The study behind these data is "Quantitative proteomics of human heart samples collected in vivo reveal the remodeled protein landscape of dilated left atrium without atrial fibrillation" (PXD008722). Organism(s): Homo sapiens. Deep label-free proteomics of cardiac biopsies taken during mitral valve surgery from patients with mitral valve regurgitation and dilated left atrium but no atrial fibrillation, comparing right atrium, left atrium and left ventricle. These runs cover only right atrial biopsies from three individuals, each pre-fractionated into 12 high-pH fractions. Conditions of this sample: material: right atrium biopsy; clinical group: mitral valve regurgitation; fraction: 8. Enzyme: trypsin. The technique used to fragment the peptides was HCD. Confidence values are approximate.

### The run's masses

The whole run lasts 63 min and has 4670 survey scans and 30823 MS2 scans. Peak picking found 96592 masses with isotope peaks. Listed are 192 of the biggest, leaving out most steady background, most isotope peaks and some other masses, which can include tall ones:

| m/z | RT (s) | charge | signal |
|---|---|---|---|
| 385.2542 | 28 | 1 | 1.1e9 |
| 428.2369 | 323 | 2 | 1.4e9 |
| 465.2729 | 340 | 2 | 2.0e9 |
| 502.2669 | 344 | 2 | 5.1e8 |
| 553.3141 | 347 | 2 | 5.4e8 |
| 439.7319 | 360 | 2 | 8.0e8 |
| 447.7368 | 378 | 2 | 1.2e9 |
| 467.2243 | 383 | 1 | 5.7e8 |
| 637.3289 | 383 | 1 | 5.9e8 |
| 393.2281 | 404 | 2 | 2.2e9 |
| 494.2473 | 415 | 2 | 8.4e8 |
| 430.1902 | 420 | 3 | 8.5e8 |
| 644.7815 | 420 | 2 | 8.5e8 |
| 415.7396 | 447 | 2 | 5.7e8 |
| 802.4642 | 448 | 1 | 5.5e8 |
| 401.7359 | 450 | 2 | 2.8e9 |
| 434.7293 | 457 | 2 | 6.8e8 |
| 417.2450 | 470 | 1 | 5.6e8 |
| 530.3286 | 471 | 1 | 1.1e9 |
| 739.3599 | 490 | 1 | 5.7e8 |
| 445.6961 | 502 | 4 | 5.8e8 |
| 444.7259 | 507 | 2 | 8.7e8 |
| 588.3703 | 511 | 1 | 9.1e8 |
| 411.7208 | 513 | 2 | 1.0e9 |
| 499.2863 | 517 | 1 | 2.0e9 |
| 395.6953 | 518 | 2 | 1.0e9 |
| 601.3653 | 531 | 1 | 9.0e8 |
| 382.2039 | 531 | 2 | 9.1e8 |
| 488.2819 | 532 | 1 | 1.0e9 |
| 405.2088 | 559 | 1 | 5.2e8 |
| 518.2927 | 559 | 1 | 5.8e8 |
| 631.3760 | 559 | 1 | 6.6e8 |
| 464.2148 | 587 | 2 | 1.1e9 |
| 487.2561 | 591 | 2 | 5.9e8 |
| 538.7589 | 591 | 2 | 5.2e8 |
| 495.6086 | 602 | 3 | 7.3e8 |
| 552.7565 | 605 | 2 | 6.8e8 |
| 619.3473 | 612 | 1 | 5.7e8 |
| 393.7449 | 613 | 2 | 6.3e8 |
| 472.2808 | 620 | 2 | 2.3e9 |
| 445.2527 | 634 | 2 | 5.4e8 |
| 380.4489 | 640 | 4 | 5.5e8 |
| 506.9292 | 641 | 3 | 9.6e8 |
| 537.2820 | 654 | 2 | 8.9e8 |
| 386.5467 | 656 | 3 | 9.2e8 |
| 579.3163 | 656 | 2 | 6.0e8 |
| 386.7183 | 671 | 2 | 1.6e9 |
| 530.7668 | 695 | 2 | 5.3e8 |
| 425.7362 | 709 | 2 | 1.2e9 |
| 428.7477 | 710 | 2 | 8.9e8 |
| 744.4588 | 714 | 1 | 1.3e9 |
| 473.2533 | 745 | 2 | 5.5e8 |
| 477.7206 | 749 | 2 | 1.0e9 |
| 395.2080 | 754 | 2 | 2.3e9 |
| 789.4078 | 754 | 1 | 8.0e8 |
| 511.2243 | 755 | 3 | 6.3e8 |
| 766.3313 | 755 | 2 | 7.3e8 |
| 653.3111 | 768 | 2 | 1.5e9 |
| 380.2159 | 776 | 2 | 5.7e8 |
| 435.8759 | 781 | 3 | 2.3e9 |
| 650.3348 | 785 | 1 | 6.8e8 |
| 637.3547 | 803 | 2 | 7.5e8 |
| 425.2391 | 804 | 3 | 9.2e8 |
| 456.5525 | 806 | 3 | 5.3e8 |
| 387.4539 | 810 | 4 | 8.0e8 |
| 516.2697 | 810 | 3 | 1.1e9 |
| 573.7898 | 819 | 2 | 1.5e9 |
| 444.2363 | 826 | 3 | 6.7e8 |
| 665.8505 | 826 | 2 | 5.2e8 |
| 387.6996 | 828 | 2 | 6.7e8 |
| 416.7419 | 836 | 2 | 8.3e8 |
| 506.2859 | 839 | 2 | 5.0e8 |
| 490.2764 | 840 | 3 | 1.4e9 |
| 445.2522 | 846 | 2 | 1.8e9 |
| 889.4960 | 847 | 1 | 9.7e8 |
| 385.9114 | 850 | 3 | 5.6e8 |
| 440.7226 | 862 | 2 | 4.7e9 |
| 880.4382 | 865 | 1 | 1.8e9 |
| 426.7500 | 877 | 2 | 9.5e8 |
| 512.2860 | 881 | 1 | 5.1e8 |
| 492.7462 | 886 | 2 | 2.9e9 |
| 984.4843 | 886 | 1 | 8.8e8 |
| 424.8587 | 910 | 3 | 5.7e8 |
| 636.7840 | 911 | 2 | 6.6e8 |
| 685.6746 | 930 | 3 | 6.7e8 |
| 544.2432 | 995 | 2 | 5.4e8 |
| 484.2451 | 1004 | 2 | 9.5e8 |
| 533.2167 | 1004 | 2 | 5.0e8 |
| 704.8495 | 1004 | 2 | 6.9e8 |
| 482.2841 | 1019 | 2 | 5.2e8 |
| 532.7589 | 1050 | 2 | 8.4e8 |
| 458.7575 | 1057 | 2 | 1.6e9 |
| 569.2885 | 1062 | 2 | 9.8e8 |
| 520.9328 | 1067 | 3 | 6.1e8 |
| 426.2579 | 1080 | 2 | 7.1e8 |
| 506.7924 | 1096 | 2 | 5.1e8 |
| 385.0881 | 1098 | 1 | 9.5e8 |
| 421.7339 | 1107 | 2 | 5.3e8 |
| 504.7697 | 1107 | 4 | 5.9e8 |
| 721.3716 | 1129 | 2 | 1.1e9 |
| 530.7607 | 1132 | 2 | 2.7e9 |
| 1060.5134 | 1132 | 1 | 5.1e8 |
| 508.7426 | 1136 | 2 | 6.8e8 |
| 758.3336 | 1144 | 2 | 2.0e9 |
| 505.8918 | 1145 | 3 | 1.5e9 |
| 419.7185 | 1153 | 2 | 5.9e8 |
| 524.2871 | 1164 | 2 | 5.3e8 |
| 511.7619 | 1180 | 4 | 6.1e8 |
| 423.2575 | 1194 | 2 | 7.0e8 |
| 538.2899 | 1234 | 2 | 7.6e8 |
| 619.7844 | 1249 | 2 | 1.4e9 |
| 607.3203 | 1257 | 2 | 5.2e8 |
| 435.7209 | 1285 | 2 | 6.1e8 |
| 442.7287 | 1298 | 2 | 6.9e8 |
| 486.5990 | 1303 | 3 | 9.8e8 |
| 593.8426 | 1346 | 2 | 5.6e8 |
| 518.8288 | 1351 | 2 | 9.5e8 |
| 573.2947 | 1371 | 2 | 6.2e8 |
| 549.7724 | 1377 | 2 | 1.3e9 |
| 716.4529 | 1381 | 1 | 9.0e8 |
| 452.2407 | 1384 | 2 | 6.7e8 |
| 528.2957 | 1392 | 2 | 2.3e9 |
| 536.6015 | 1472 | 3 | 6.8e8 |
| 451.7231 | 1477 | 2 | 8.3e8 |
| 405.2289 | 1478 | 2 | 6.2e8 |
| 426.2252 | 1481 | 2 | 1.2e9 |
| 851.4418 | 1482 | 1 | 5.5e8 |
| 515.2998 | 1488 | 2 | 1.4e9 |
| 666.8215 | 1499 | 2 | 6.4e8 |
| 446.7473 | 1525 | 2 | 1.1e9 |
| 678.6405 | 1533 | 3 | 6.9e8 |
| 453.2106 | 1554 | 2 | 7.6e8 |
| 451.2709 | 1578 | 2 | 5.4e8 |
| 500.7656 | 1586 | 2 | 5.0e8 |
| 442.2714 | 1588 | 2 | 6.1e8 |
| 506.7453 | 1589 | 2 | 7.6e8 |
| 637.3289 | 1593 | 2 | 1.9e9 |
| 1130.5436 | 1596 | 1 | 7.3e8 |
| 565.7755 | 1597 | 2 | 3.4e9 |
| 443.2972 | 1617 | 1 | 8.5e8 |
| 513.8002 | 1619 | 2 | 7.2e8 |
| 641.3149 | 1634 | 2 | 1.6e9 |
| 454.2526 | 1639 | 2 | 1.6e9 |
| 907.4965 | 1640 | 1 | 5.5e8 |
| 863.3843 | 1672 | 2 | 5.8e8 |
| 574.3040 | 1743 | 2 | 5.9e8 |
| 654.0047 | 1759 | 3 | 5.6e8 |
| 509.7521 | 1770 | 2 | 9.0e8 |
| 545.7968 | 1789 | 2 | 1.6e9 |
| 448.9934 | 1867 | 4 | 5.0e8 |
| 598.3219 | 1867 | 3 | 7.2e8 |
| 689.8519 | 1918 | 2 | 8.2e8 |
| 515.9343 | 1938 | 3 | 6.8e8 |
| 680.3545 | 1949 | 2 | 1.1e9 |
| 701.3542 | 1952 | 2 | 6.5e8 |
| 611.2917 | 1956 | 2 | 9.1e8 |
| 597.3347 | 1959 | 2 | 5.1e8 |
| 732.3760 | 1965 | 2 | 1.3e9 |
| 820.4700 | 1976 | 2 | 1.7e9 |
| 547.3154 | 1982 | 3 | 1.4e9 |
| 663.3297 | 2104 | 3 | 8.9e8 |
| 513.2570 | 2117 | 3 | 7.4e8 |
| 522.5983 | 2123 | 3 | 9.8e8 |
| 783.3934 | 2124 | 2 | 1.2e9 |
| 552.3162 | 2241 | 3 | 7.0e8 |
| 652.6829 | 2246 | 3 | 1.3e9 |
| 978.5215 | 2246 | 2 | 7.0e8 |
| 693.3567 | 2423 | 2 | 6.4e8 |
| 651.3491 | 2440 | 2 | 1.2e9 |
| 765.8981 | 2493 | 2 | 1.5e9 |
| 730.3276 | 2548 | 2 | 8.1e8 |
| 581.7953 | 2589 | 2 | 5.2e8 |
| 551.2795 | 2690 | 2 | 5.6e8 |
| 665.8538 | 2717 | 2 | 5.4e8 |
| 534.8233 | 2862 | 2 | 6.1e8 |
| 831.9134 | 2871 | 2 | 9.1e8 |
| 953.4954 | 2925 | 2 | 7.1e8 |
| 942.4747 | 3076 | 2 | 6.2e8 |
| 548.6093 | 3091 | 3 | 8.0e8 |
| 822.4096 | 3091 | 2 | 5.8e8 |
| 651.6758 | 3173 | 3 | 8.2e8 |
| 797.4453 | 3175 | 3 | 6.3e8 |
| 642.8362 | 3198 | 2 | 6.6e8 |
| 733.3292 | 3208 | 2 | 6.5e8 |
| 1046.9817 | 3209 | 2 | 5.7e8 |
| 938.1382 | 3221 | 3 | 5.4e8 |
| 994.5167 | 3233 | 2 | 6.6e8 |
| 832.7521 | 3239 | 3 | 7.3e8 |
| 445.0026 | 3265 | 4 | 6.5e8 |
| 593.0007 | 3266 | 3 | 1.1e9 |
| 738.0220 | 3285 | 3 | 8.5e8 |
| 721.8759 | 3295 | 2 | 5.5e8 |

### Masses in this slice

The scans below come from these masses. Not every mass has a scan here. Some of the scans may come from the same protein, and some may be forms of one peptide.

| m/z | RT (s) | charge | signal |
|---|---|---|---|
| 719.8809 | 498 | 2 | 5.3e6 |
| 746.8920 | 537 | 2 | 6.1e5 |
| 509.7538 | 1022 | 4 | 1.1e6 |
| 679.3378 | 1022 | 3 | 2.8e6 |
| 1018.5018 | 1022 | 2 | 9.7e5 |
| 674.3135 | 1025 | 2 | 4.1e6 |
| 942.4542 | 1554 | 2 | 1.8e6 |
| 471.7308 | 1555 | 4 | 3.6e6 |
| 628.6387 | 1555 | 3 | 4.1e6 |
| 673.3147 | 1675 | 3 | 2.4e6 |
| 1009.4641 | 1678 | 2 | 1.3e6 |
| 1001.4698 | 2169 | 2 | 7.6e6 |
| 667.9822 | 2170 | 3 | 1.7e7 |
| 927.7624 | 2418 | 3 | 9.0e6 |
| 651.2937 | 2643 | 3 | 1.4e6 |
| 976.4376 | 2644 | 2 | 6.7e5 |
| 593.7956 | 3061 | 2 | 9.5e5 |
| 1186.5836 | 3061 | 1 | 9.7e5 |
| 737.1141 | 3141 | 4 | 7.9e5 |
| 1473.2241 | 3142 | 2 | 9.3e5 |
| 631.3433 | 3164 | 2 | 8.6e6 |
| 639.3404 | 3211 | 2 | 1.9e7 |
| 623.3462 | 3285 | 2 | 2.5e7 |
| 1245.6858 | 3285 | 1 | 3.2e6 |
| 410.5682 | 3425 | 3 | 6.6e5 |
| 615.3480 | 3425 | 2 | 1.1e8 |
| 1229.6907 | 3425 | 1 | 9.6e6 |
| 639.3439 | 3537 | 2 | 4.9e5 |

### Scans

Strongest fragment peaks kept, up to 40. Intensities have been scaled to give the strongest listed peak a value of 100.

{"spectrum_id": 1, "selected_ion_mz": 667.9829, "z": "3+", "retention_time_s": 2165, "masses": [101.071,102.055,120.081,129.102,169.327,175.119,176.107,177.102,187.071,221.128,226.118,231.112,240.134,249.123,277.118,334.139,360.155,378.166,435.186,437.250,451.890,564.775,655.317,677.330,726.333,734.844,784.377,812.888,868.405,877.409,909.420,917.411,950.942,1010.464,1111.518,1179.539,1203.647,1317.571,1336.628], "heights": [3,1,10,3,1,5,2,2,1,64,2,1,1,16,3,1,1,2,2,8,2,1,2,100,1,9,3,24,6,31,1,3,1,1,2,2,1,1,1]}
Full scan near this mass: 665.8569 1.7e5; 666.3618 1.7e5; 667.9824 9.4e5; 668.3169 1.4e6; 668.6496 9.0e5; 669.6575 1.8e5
Peak assignments:
| m/z | ion |
|---|---|
| 175.12 | y1 +R |
| 437.25 | y3 +VY |
| 564.78 | y9 2+ |
| 677.33 | y11 2+ +PQ |
| 734.84 | y12 2+ +D |
| 784.38 | y13 2+ +V |
| 812.89 | y14 2+ +G |
| 877.41 | y15 2+ +E |
| 950.94 | y16 2+ +F |
| 249.12 | b2 +TF |
| 378.17 | b3 +E |
| 435.19 | b4 +G |
| 909.42 | y7-NH3 |
| 1010.46 | y8-NH3 |
| 1111.52 | y9-NH3 |
| 1336.63 | y11-NH3 |
| 726.33 | y12-NH3 2+ |
| 868.41 | y15-H2O 2+ |
| 231.11 | b2-H2O |
| 360.16 | b3-H2O |
| 221.13 | a2 |
| 187.07 | internal EG |
| 226.12 | internal PQ |
| 277.12 | internal FE |
| 334.14 | internal FEG |
| 101.07 | Q immonium |
| 102.06 | E immonium |
| 120.08 | F immonium |
Candidate sequences:
- TFEGVDPQTTSMRDVYR (99%)

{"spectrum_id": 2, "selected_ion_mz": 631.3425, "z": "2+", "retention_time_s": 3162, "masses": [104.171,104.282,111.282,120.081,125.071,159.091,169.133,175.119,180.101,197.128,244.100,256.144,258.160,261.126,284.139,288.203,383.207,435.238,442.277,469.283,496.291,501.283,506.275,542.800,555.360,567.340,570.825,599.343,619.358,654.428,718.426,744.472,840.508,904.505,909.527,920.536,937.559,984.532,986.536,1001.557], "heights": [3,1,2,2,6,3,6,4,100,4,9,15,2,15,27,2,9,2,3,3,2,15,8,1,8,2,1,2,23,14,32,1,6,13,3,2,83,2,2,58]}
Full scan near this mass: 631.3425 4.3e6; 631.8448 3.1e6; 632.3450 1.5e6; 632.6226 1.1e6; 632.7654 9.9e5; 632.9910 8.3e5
Peak assignments:
| m/z | ion |
|---|---|
| 175.12 | y1 +R |
| 288.20 | y2 +I |
| 435.24 | y3 +M[Oxidation] |
| 506.28 | y4 +A |
| 619.36 | y5 +L |
| 718.43 | y6 +V |
| 904.51 | y7 +W |
| 1001.56 | y8 +P |
| 501.28 | y8 2+ |
| 261.13 | b2 +LM[Oxidation] |
| 442.28 | y4-CH4SO |
| 555.36 | y5-CH4SO |
| 654.43 | y6-CH4SO |
| 840.51 | y7-CH4SO |
| 937.56 | y8-CH4SO |
| 984.53 | y8-NH3 |
| 469.28 | y8-CH4SO 2+ |
| 197.13 | b2-CH4SO |
| 599.34 | prec-CH4SO 2+ |
| 383.21 | internal PWV |
| 496.29 | internal PWVL |
| 159.09 | W immonium |
Candidate sequences:
- LM[Oxidation]PWVLAM[Oxidation]IR (99%)

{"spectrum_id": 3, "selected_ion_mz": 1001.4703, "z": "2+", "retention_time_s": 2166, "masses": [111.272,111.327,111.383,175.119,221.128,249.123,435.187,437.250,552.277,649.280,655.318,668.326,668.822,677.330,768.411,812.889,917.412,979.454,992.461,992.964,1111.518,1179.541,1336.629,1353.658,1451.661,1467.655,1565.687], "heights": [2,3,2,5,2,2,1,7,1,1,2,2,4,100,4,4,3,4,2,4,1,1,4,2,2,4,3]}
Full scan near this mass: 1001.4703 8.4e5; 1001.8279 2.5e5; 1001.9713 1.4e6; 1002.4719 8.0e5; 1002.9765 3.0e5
The same neutral mass as scan 1, at another charge and at about the same time. Recurring here: that scan's b2, b4, y1, y3, y11 2+ and y14 2+.
Peak assignments:
| m/z | ion |
|---|---|
| 175.12 | y1 +R |
| 437.25 | y3 +VY |
| 552.28 | y4 +D |
| 1353.66 | y11 |
| 677.33 | y11 2+ |
| 812.89 | y14 2+ +GVD |
| 249.12 | b2 +TF |
| 435.19 | b4 +EG |
| 649.28 | b6 +VD |
| 1565.69 | b14 |
| 1111.52 | y9-NH3 |
| 1336.63 | y11-NH3 |
| 668.33 | y11-H2O 2+ |
| 668.82 | y11-NH3 2+ |
| 1451.66 | y12-NH3 |
| 221.13 | a2 |
| 992.46 | prec-H2O 2+ |
| 992.96 | prec-NH3 2+ |
Candidate sequences:
- TFEGVDPQTTSMRDVYR (90%)

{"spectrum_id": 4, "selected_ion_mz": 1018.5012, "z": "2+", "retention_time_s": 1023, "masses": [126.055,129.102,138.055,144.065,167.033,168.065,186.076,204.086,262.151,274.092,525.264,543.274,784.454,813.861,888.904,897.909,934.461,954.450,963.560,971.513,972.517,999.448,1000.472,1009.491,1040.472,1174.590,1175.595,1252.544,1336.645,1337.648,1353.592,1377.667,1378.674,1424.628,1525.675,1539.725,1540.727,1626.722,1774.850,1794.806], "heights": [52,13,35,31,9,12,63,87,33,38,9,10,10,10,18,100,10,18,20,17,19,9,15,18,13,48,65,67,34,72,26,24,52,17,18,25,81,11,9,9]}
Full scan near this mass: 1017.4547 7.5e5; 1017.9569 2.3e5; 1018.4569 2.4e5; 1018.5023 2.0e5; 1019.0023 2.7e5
Peak assignments:
| m/z | ion |
|---|---|
| 262.15 | y2 +SR |
| 1040.47 | y9 |
| 1252.54 | y11 +PD |
| 1353.59 | y12 +T |
| 1424.63 | y13 +A |
| 1525.68 | y14 +T |
| 1626.72 | y15 +T |
| 813.86 | y15 2+ |
| 1794.81 | y17 +PA |
| 897.91 | y17 2+ |
| 954.45 | y18 2+ +L |
| 784.45 | b8 |
| 1774.85 | b17 |
| 888.90 | y17-H2O 2+ |
| 1009.49 | prec-H2O 2+ |
| 543.27 | internal PATTAT |
Candidate sequences:
- KLPATTATPDSSKTEMDSR (99%)

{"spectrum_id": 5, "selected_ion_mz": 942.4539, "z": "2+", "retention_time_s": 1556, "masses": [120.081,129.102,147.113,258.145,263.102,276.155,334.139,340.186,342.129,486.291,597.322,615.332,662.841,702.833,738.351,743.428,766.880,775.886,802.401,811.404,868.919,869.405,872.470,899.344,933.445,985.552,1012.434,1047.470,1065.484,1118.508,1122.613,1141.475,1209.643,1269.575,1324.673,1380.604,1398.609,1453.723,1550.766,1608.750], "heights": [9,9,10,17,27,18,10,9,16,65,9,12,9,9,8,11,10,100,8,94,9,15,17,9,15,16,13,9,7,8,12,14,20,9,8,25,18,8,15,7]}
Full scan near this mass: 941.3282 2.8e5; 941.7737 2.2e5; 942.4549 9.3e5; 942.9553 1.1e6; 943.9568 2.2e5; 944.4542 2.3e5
Peak assignments:
| m/z | ion |
|---|---|
| 147.11 | y1 +K |
| 276.16 | y2 +E |
| 486.29 | y4 +PL |
| 615.33 | y5 +E |
| 743.43 | y6 +K |
| 872.47 | y7 +E |
| 985.55 | y8 +L |
| 1122.61 | y9 +H |
| 1209.64 | y10 +S |
| 1324.67 | y11 +D |
| 662.84 | y11 2+ |
| 1453.72 | y12 +E |
| 1550.77 | y13 +P |
| 775.89 | y13 2+ |
| 811.40 | y14 2+ +A |
| 868.92 | y15 2+ +D |
| 263.10 | b2 +FD |
| 334.14 | b3 +A |
| 899.34 | b8 |
| 1012.43 | b9 +L |
| 1141.48 | b10 +E |
| 1269.58 | b11 +K |
| 1398.61 | b12 +E |
| 1608.75 | b14 +PL |
| 869.41 | b15 2+ +E |
| 129.10 | y1-H2O |
| 258.15 | y2-H2O |
| 597.32 | y5-H2O |
| 766.88 | y13-H2O 2+ |
| 802.40 | y14-H2O 2+ |
| 1380.60 | b12-H2O |
| 933.45 | prec-H2O 2+ |
| 340.19 | internal EPL |
| 342.13 | internal PED |
| 120.08 | F immonium |
Candidate sequences:
- FDAPEDSHLEKEPLEK (99%)

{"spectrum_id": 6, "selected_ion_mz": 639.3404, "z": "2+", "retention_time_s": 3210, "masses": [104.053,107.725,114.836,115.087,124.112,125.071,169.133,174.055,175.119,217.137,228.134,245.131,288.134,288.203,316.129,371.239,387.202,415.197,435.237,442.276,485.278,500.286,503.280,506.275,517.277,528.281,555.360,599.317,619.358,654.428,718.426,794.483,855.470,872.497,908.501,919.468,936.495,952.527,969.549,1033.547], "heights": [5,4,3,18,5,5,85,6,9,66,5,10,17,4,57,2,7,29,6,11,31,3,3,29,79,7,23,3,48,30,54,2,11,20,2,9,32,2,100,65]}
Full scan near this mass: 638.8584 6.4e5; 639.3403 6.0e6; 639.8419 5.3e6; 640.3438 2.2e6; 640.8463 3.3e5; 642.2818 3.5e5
Against scan 2, this peptide measures about 16.00 Da heavier. Recurring here: scan 2's y1, y2, y3, y4, y5 and y6.
Peak assignments:
| m/z | ion |
|---|---|
| 175.12 | y1 +R |
| 288.20 | y2 +I |
| 435.24 | y3 +M[Oxidation] |
| 506.28 | y4 +A |
| 619.36 | y5 +L |
| 718.43 | y6 +V |
| 936.50 | y7 +W[Dioxidation] |
| 1033.55 | y8 +P |
| 517.28 | y8 2+ |
| 245.13 | b2 +LM |
| 371.24 | y3-CH4SO |
| 442.28 | y4-CH4SO |
| 555.36 | y5-CH4SO |
| 654.43 | y6-CH4SO |
| 872.50 | y7-CH4SO |
| 919.47 | y7-NH3 |
| 969.55 | y8-CH4SO |
| 485.28 | y8-CH4SO 2+ |
| 217.14 | a2 |
| 288.13 | internal PW[Dioxidation]-CO |
| 316.13 | internal PW[Dioxidation] |
| 415.20 | internal PW[Dioxidation]V |
| 528.28 | internal PW[Dioxidation]VL |
| 599.32 | internal PW[Dioxidation]VLA |
| 104.05 | M immonium |
Candidate sequences:
- LMPW[Dioxidation]VLAM[Oxidation]IR (90%)

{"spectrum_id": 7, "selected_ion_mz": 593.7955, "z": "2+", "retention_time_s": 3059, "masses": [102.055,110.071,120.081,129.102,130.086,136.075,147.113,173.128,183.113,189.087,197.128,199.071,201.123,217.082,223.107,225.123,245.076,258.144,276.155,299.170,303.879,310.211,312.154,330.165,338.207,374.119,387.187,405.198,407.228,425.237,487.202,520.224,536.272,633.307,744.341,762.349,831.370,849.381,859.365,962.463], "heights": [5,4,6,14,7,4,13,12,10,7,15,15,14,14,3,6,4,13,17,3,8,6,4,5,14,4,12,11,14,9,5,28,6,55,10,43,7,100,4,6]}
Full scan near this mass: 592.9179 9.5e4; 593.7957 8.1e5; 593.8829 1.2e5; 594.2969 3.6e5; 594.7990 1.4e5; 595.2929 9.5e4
Peak assignments:
| m/z | ion |
|---|---|
| 147.11 | y1 +K |
| 276.16 | y2 +E |
| 405.20 | y3 +E |
| 520.22 | y4 +D |
| 633.31 | y5 +L |
| 762.35 | y6 +E |
| 849.38 | y7 +S |
| 962.46 | y8 +L |
| 225.12 | b2 +[Gln->pyro-Glu]-QL |
| 338.21 | b3 +L |
| 425.24 | b4 +S |
| 129.10 | y1-H2O |
| 130.09 | y1-NH3 |
| 258.14 | y2-H2O |
| 387.19 | y3-H2O |
| 744.34 | y6-H2O |
| 831.37 | y7-H2O |
| 407.23 | b4-H2O |
| 536.27 | b5-H2O |
| 197.13 | a2 |
| 310.21 | a3 |
| 173.13 | internal LS-CO |
| 183.11 | internal LS-H2O |
| 189.09 | internal SE-CO |
| 199.07 | internal SE-H2O |
| 201.12 | internal LS |
| 217.08 | internal SE |
| 245.08 | internal DE |
| 312.15 | internal LSE-H2O |
| 330.17 | internal LSE |
| 374.12 | internal DEE |
| 487.20 | internal ELDE |
| 102.06 | E immonium |
Candidate sequences:
- [Gln->pyro-Glu]-QLLSELDEEK (99%)

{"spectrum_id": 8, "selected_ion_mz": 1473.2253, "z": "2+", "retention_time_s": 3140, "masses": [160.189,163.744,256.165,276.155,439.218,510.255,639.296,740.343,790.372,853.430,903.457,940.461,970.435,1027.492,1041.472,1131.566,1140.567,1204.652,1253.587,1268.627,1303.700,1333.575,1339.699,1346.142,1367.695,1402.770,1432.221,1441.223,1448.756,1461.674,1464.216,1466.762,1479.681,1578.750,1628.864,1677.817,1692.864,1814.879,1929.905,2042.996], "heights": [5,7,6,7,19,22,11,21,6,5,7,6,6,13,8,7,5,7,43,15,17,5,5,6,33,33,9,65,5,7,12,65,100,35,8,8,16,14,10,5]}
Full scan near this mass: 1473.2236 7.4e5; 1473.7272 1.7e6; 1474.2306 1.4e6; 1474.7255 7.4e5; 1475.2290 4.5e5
Peak assignments:
| m/z | ion |
|---|---|
| 276.16 | y2 +EK |
| 439.22 | y3 +Y |
| 510.26 | y4 +A |
| 639.30 | y5 +E |
| 740.34 | y6 +T |
| 853.43 | y7 +L |
| 940.46 | y8 +S |
| 1027.49 | y9 +S |
| 1253.59 | y11 +PE |
| 1479.68 | y13 +PE |
| 1578.75 | y14 +V |
| 1677.82 | y15 +V |
| 1814.88 | y16 +H |
| 1929.91 | y17 +D |
| 2043.00 | y18 +I |
| 256.17 | b3 +AAL |
| 790.37 | b9 |
| 903.46 | b10 +I |
| 1131.57 | b12 +ID |
| 1268.63 | b13 +H |
| 1367.70 | b14 +V |
| 1466.76 | b15 +V |
| 1692.86 | b17 +PE |
| 1461.67 | y13-H2O |
| 1303.70 | b14-CH4SO |
| 1402.77 | b15-CH4SO |
| 1448.76 | b15-H2O |
| 1628.86 | b17-CH4SO |
| 1339.70 | a14 |
| 1441.22 | prec-CH4SO 2+ |
| 1464.22 | prec-H2O 2+ |
Candidate sequences:
- AALAGGTTM[Oxidation]IIDHVVPEPESSLTEAYEK (99%)

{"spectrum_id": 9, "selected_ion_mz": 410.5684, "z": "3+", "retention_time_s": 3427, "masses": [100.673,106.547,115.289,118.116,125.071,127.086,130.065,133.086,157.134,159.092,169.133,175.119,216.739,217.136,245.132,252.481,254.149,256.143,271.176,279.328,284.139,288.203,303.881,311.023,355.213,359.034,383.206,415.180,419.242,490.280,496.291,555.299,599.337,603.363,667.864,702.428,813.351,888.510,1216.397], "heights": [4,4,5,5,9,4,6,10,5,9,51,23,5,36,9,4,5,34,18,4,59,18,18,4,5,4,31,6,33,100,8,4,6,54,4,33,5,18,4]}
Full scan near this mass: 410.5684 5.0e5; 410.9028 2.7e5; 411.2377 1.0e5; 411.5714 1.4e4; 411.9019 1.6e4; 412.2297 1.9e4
Compared with scan 6, the neutral mass is about 47.98 Da lighter. The peaks in common include that scan's b2, y1 and y2. Shifted by that mass: that scan's y7 to 888.51.
Peak assignments:
| m/z | ion |
|---|---|
| 175.12 | y1 +R |
| 288.20 | y2 +I |
| 419.24 | y3 +M |
| 490.28 | y4 +A |
| 603.36 | y5 +L |
| 702.43 | y6 +V |
| 888.51 | y7 +W |
| 245.13 | b2 +LM |
| 271.18 | y2-NH3 |
| 217.14 | a2 |
| 256.14 | internal PW-CO |
| 284.14 | internal PW |
| 383.21 | internal PWV |
| 415.18 | internal MPW |
| 496.29 | internal PWVL |
| 159.09 | W immonium |
Candidate sequences:
- LMPWVLAMIR (99%)

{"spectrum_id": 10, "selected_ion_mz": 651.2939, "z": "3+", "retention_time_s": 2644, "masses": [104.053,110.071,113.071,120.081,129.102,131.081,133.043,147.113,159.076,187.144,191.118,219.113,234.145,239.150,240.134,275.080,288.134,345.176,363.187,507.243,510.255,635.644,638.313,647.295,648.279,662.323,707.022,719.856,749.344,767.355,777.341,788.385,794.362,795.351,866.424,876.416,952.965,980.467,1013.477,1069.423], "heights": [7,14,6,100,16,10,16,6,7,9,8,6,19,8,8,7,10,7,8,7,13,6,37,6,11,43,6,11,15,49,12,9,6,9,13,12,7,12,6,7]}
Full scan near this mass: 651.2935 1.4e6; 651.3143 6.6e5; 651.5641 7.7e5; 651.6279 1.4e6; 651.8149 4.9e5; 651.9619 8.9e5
Peak assignments:
| m/z | ion |
|---|---|
| 147.11 | y1 +K |
| 234.15 | y2 +S |
| 363.19 | y3 +E |
| 510.26 | y4 +F |
| 638.31 | y6 +GA |
| 767.36 | y7 +E |
| 866.42 | y8 +V |
| 980.47 | y9 +N |
| 795.35 | b14 2+ |
| 129.10 | y1-H2O |
| 345.18 | y3-H2O |
| 749.34 | y7-H2O |
| 239.15 | b2-H2O |
| 240.13 | b2-NH3 |
| 120.08 | b2-H2O 2+ |
| 647.30 | b6-H2O |
| 648.28 | b6-NH3 |
| 794.36 | b7-H2O |
| 1069.42 | b9-NH3 |
| 191.12 | internal AF-CO |
| 219.11 | internal AF |
| 275.08 | internal C[Carbamidomethyl]N |
| 104.05 | M immonium |
| 133.04 | C(cam) immonium |
Candidate sequences:
- QKYGGMFC[Carbamidomethyl]NVEGAFESK (99%)

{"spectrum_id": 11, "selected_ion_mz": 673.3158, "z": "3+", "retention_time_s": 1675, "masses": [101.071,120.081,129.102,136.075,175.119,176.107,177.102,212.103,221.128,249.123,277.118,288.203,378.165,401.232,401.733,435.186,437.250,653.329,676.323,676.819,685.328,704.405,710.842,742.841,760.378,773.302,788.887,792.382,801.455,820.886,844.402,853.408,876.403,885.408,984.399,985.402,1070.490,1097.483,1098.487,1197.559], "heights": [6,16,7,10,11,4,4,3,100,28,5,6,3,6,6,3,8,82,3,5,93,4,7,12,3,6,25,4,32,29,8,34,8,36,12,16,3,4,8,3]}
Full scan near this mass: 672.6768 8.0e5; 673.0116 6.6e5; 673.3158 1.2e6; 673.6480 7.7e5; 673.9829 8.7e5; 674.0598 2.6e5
Relative to scan 1, this peptide measures about 16.00 Da heavier. Recurring here: scan 1's b2, b3, b4, y1 and y3. Shifted by that mass, divided by the ion's charge: scan 1's y11 2+ to 685.33, y12 2+ to 742.84, y13 2+ to 792.38, y14 2+ to 820.89, y15 2+ to 885.41.
Peak assignments:
| m/z | ion |
|---|---|
| 175.12 | y1 +R |
| 437.25 | y3 +VY |
| 685.33 | y11 2+ |
| 742.84 | y12 2+ +D |
| 792.38 | y13 2+ +V |
| 820.89 | y14 2+ +G |
| 885.41 | y15 2+ +E |
| 249.12 | b2 +TF |
| 378.17 | b3 +E |
| 435.19 | b4 +G |
| 653.33 | y11-CH4SO 2+ |
| 676.32 | y11-H2O 2+ |
| 676.82 | y11-NH3 2+ |
| 710.84 | y12-CH4SO 2+ |
| 760.38 | y13-CH4SO 2+ |
| 788.89 | y14-CH4SO 2+ |
| 853.41 | y15-CH4SO 2+ |
| 876.40 | y15-H2O 2+ |
| 221.13 | a2 |
| 277.12 | internal FE |
| 101.07 | Q immonium |
| 120.08 | F immonium |
| 136.08 | Y immonium |
Candidate sequences:
- TFEGVDPQTTSM[Oxidation]RDVYR (90%)

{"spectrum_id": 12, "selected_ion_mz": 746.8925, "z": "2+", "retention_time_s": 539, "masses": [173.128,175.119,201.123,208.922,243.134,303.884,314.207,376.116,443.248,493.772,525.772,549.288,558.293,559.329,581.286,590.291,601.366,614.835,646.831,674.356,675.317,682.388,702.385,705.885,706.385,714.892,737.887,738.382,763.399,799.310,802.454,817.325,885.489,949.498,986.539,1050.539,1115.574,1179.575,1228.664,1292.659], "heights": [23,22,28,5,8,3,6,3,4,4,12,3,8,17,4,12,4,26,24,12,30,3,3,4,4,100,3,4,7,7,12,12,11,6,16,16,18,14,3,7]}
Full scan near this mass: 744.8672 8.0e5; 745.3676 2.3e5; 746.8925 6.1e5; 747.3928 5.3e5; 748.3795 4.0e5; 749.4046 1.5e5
Peak assignments:
| m/z | ion |
|---|---|
| 175.12 | y1 +R |
| 559.33 | y4 +QQK |
| 674.36 | y5 +D |
| 802.45 | y6 +K |
| 949.50 | y7 +M[Oxidation] |
| 1050.54 | y8 +T |
| 525.77 | y8 2+ |
| 1179.58 | y9 +E |
| 590.29 | y9 2+ |
| 1292.66 | y10 +I |
| 646.83 | y10 2+ |
| 201.12 | b2 +SI |
| 314.21 | b3 +I |
| 443.25 | b4 +E |
| 885.49 | y7-CH4SO |
| 986.54 | y8-CH4SO |
| 493.77 | y8-CH4SO 2+ |
| 1115.57 | y9-CH4SO |
| 558.29 | y9-CH4SO 2+ |
| 581.29 | y9-H2O 2+ |
| 1228.66 | y10-CH4SO |
| 614.84 | y10-CH4SO 2+ |
| 173.13 | a2 |
| 714.89 | prec-CH4SO 2+ |
| 737.89 | prec-H2O 2+ |
| 738.38 | prec-NH3 2+ |
| 243.13 | internal IE |
Candidate sequences:
- SIIETM[Oxidation]KDQQKR (99%)

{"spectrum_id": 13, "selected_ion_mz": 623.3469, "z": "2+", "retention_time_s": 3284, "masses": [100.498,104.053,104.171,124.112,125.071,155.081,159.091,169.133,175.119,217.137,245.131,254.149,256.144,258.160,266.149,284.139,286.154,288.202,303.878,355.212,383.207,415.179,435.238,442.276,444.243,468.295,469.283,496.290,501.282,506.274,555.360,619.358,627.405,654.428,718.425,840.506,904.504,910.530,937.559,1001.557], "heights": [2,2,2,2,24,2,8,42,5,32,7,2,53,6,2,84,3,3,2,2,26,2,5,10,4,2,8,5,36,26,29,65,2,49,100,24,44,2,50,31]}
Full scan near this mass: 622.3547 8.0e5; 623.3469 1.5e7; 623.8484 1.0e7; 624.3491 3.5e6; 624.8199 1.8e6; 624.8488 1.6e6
Against scan 2, this peptide measures about 15.99 Da lighter. Shared peaks include scan 2's y2, y3, y4, y5, y6, y7, y8 and y8 2+. Moved by the same mass: that scan's b2 to 245.13.
Peak assignments:
| m/z | ion |
|---|---|
| 175.12 | y1 +R |
| 288.20 | y2 +I |
| 435.24 | y3 +M[Oxidation] |
| 506.27 | y4 +A |
| 619.36 | y5 +L |
| 718.43 | y6 +V |
| 904.50 | y7 +W |
| 1001.56 | y8 +P |
| 501.28 | y8 2+ |
| 245.13 | b2 +LM |
| 442.28 | y4-CH4SO |
| 555.36 | y5-CH4SO |
| 654.43 | y6-CH4SO |
| 840.51 | y7-CH4SO |
| 444.24 | y7-NH3 2+ |
| 937.56 | y8-CH4SO |
| 469.28 | y8-CH4SO 2+ |
| 217.14 | a2 |
| 256.14 | internal PW-CO |
| 258.16 | internal WV-CO |
| 284.14 | internal PW |
| 286.15 | internal WV |
| 383.21 | internal PWV |
| 415.18 | internal MPW |
| 496.29 | internal PWVL |
| 104.05 | M immonium |
| 159.09 | W immonium |
Candidate sequences:
- LMPWVLAM[Oxidation]IR (99%)

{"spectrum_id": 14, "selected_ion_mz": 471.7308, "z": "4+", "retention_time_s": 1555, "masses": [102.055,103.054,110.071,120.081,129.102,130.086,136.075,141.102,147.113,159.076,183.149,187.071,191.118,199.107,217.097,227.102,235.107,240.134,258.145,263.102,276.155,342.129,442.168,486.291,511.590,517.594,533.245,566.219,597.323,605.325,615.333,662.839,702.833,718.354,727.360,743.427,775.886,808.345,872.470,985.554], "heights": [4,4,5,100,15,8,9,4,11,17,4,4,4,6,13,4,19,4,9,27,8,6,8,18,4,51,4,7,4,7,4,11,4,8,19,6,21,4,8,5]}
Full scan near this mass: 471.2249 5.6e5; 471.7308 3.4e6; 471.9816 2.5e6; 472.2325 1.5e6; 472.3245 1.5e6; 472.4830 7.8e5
The same neutral mass as scan 5, in a different charge state and at about the same time. Shared peaks include that scan's y2, y4, y5, y6, y7, y8, y11 2+ and y13 2+.
Peak assignments:
| m/z | ion |
|---|---|
| 147.11 | y1 +K |
| 276.16 | y2 +E |
| 486.29 | y4 +PL |
| 615.33 | y5 +E |
| 743.43 | y6 +K |
| 872.47 | y7 +E |
| 985.55 | y8 +L |
| 605.33 | y10 2+ +SH |
| 662.84 | y11 2+ +D |
| 727.36 | y12 2+ +E |
| 775.89 | y13 2+ +P |
| 517.59 | y13 3+ |
| 263.10 | b2 +FD |
| 129.10 | y1-H2O |
| 130.09 | y1-NH3 |
| 258.15 | y2-H2O |
| 597.32 | y5-H2O |
| 718.35 | y12-H2O 2+ |
| 235.11 | a2 |
| 159.08 | internal DA-CO |
| 187.07 | internal DA |
| 199.11 | internal PE-CO |
| 227.10 | internal PE |
| 342.13 | internal PED |
| 566.22 | internal PEDSH |
| 102.06 | E immonium |
| 110.07 | H immonium |
| 120.08 | F immonium |
Candidate sequences:
- FDAPEDSHLEKEPLEK (99%)

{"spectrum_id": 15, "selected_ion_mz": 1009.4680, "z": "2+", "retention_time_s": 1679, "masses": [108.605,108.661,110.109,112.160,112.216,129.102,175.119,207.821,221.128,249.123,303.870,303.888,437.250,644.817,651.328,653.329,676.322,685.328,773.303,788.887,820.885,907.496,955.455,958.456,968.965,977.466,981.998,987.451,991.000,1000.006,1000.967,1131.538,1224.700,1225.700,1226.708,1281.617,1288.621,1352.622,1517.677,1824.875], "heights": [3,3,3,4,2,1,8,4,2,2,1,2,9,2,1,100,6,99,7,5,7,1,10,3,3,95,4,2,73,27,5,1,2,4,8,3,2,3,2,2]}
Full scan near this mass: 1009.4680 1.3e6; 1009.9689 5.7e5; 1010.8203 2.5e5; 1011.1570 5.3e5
Same neutral mass as scan 11, in a different charge state and at about the same time. Recurring here: that scan's b2, y1, y3, y11 2+ and y14 2+.
Peak assignments:
| m/z | ion |
|---|---|
| 175.12 | y1 +R |
| 437.25 | y3 +VY |
| 685.33 | y11 2+ |
| 820.89 | y14 2+ +GVD |
| 249.12 | b2 +TF |
| 1352.62 | y11-NH3 |
| 653.33 | y11-CH4SO 2+ |
| 676.32 | y11-H2O 2+ |
| 788.89 | y14-CH4SO 2+ |
| 1517.68 | b14-CH4SO |
| 221.13 | a2 |
| 977.47 | prec-CH4SO 2+ |
Candidate sequences:
- TFEGVDPQTTSM[Oxidation]RDVYR (90%)

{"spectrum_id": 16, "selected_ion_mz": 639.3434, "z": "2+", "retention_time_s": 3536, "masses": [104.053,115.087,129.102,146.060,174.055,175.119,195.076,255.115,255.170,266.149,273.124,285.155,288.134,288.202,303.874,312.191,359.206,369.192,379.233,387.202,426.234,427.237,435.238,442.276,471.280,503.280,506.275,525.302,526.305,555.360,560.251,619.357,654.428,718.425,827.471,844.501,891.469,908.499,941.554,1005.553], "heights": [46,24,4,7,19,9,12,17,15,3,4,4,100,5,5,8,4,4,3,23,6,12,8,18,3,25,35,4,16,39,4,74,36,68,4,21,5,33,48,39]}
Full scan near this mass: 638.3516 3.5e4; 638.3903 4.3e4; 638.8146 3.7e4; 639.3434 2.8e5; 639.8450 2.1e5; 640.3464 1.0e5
The same precursor as scan 6, but 5 min later. The peaks in common include scan 6's y1, y2, y3, y4, y5 and y6.
Peak assignments:
| m/z | ion |
|---|---|
| 175.12 | y1 +R |
| 288.20 | y2 +I |
| 435.24 | y3 +M[Oxidation] |
| 506.28 | y4 +A |
| 619.36 | y5 +L |
| 718.43 | y6 +V |
| 560.25 | b4 |
| 442.28 | y4-CH4SO |
| 555.36 | y5-CH4SO |
| 654.43 | y6-CH4SO |
| 104.05 | M immonium |
Candidate sequences:
- LMPW[Dioxidation]VLAM[Oxidation]IR (85%)

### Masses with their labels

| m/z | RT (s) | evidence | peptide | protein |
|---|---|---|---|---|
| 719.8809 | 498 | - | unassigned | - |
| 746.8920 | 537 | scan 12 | SIIETM[Oxidation]KDQQKR | SH3KBP1 |
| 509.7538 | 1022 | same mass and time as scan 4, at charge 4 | KLPATTATPDSSKTEMDSR | SH3KBP1 |
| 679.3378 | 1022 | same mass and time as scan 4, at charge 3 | KLPATTATPDSSKTEMDSR | SH3KBP1 |
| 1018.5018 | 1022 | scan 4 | KLPATTATPDSSKTEMDSR | SH3KBP1 |
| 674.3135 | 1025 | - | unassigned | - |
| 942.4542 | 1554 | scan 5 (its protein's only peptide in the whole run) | FDAPEDSHLEKEPLEK | SDHAF4 (rests on one peptide) |
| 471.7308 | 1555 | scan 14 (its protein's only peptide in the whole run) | FDAPEDSHLEKEPLEK | SDHAF4 (rests on one peptide) |
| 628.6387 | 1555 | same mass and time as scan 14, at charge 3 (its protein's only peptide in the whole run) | FDAPEDSHLEKEPLEK | SDHAF4 (rests on one peptide) |
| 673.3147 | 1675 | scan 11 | TFEGVDPQTTSM[Oxidation]RDVYR | GDI1 |
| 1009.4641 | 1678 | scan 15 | TFEGVDPQTTSM[Oxidation]RDVYR | GDI1 |
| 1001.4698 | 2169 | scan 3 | TFEGVDPQTTSMRDVYR | GDI1 |
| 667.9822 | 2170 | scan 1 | TFEGVDPQTTSMRDVYR | GDI1 |
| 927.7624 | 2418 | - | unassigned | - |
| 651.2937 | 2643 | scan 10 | QKYGGMFC[Carbamidomethyl]NVEGAFESK | DPYSL3 |
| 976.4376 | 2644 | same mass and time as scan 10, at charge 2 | QKYGGMFC[Carbamidomethyl]NVEGAFESK | DPYSL3 |
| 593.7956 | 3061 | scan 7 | [Gln->pyro-Glu]-QLLSELDEEK | SH3KBP1 |
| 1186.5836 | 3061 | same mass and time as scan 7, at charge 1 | [Gln->pyro-Glu]-QLLSELDEEK | SH3KBP1 |
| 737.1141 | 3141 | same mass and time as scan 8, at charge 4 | AALAGGTTM[Oxidation]IIDHVVPEPESSLTEAYEK | DPYSL3 (or a close relative) |
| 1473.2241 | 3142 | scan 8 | AALAGGTTM[Oxidation]IIDHVVPEPESSLTEAYEK | DPYSL3 (or a close relative) |
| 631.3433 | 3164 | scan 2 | LM[Oxidation]PWVLAM[Oxidation]IR | GSTT1 |
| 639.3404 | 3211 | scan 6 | LMPW[Dioxidation]VLAM[Oxidation]IR | GSTT1 |
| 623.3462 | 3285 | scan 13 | LMPWVLAM[Oxidation]IR | GSTT1 |
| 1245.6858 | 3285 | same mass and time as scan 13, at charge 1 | LMPWVLAM[Oxidation]IR | GSTT1 |
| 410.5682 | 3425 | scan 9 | LMPWVLAMIR | GSTT1 |
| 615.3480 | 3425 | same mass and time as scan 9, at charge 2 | LMPWVLAMIR | GSTT1 |
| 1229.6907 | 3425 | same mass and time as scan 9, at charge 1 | LMPWVLAMIR | GSTT1 |
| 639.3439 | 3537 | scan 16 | LMPW[Dioxidation]VLAM[Oxidation]IR | GSTT1 |

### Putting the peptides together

- Scans 4, 7 and 12: 3 peptides of SH3 domain-containing kinase-binding protein 1 (SH3KBP1, Q96B97). These scans cover residues 247-265, 621-632 and 636-645 of its 665 residues.
- Scans 8 and 10: 2 peptides of Isoform LCRMP-4 of Dihydropyrimidinase-related protein 3 (DPYSL3, Q14195-2). These scans cover residues 32-48 and 209-236 of its 684 residues. 1 of the peptides could also come from a close relative.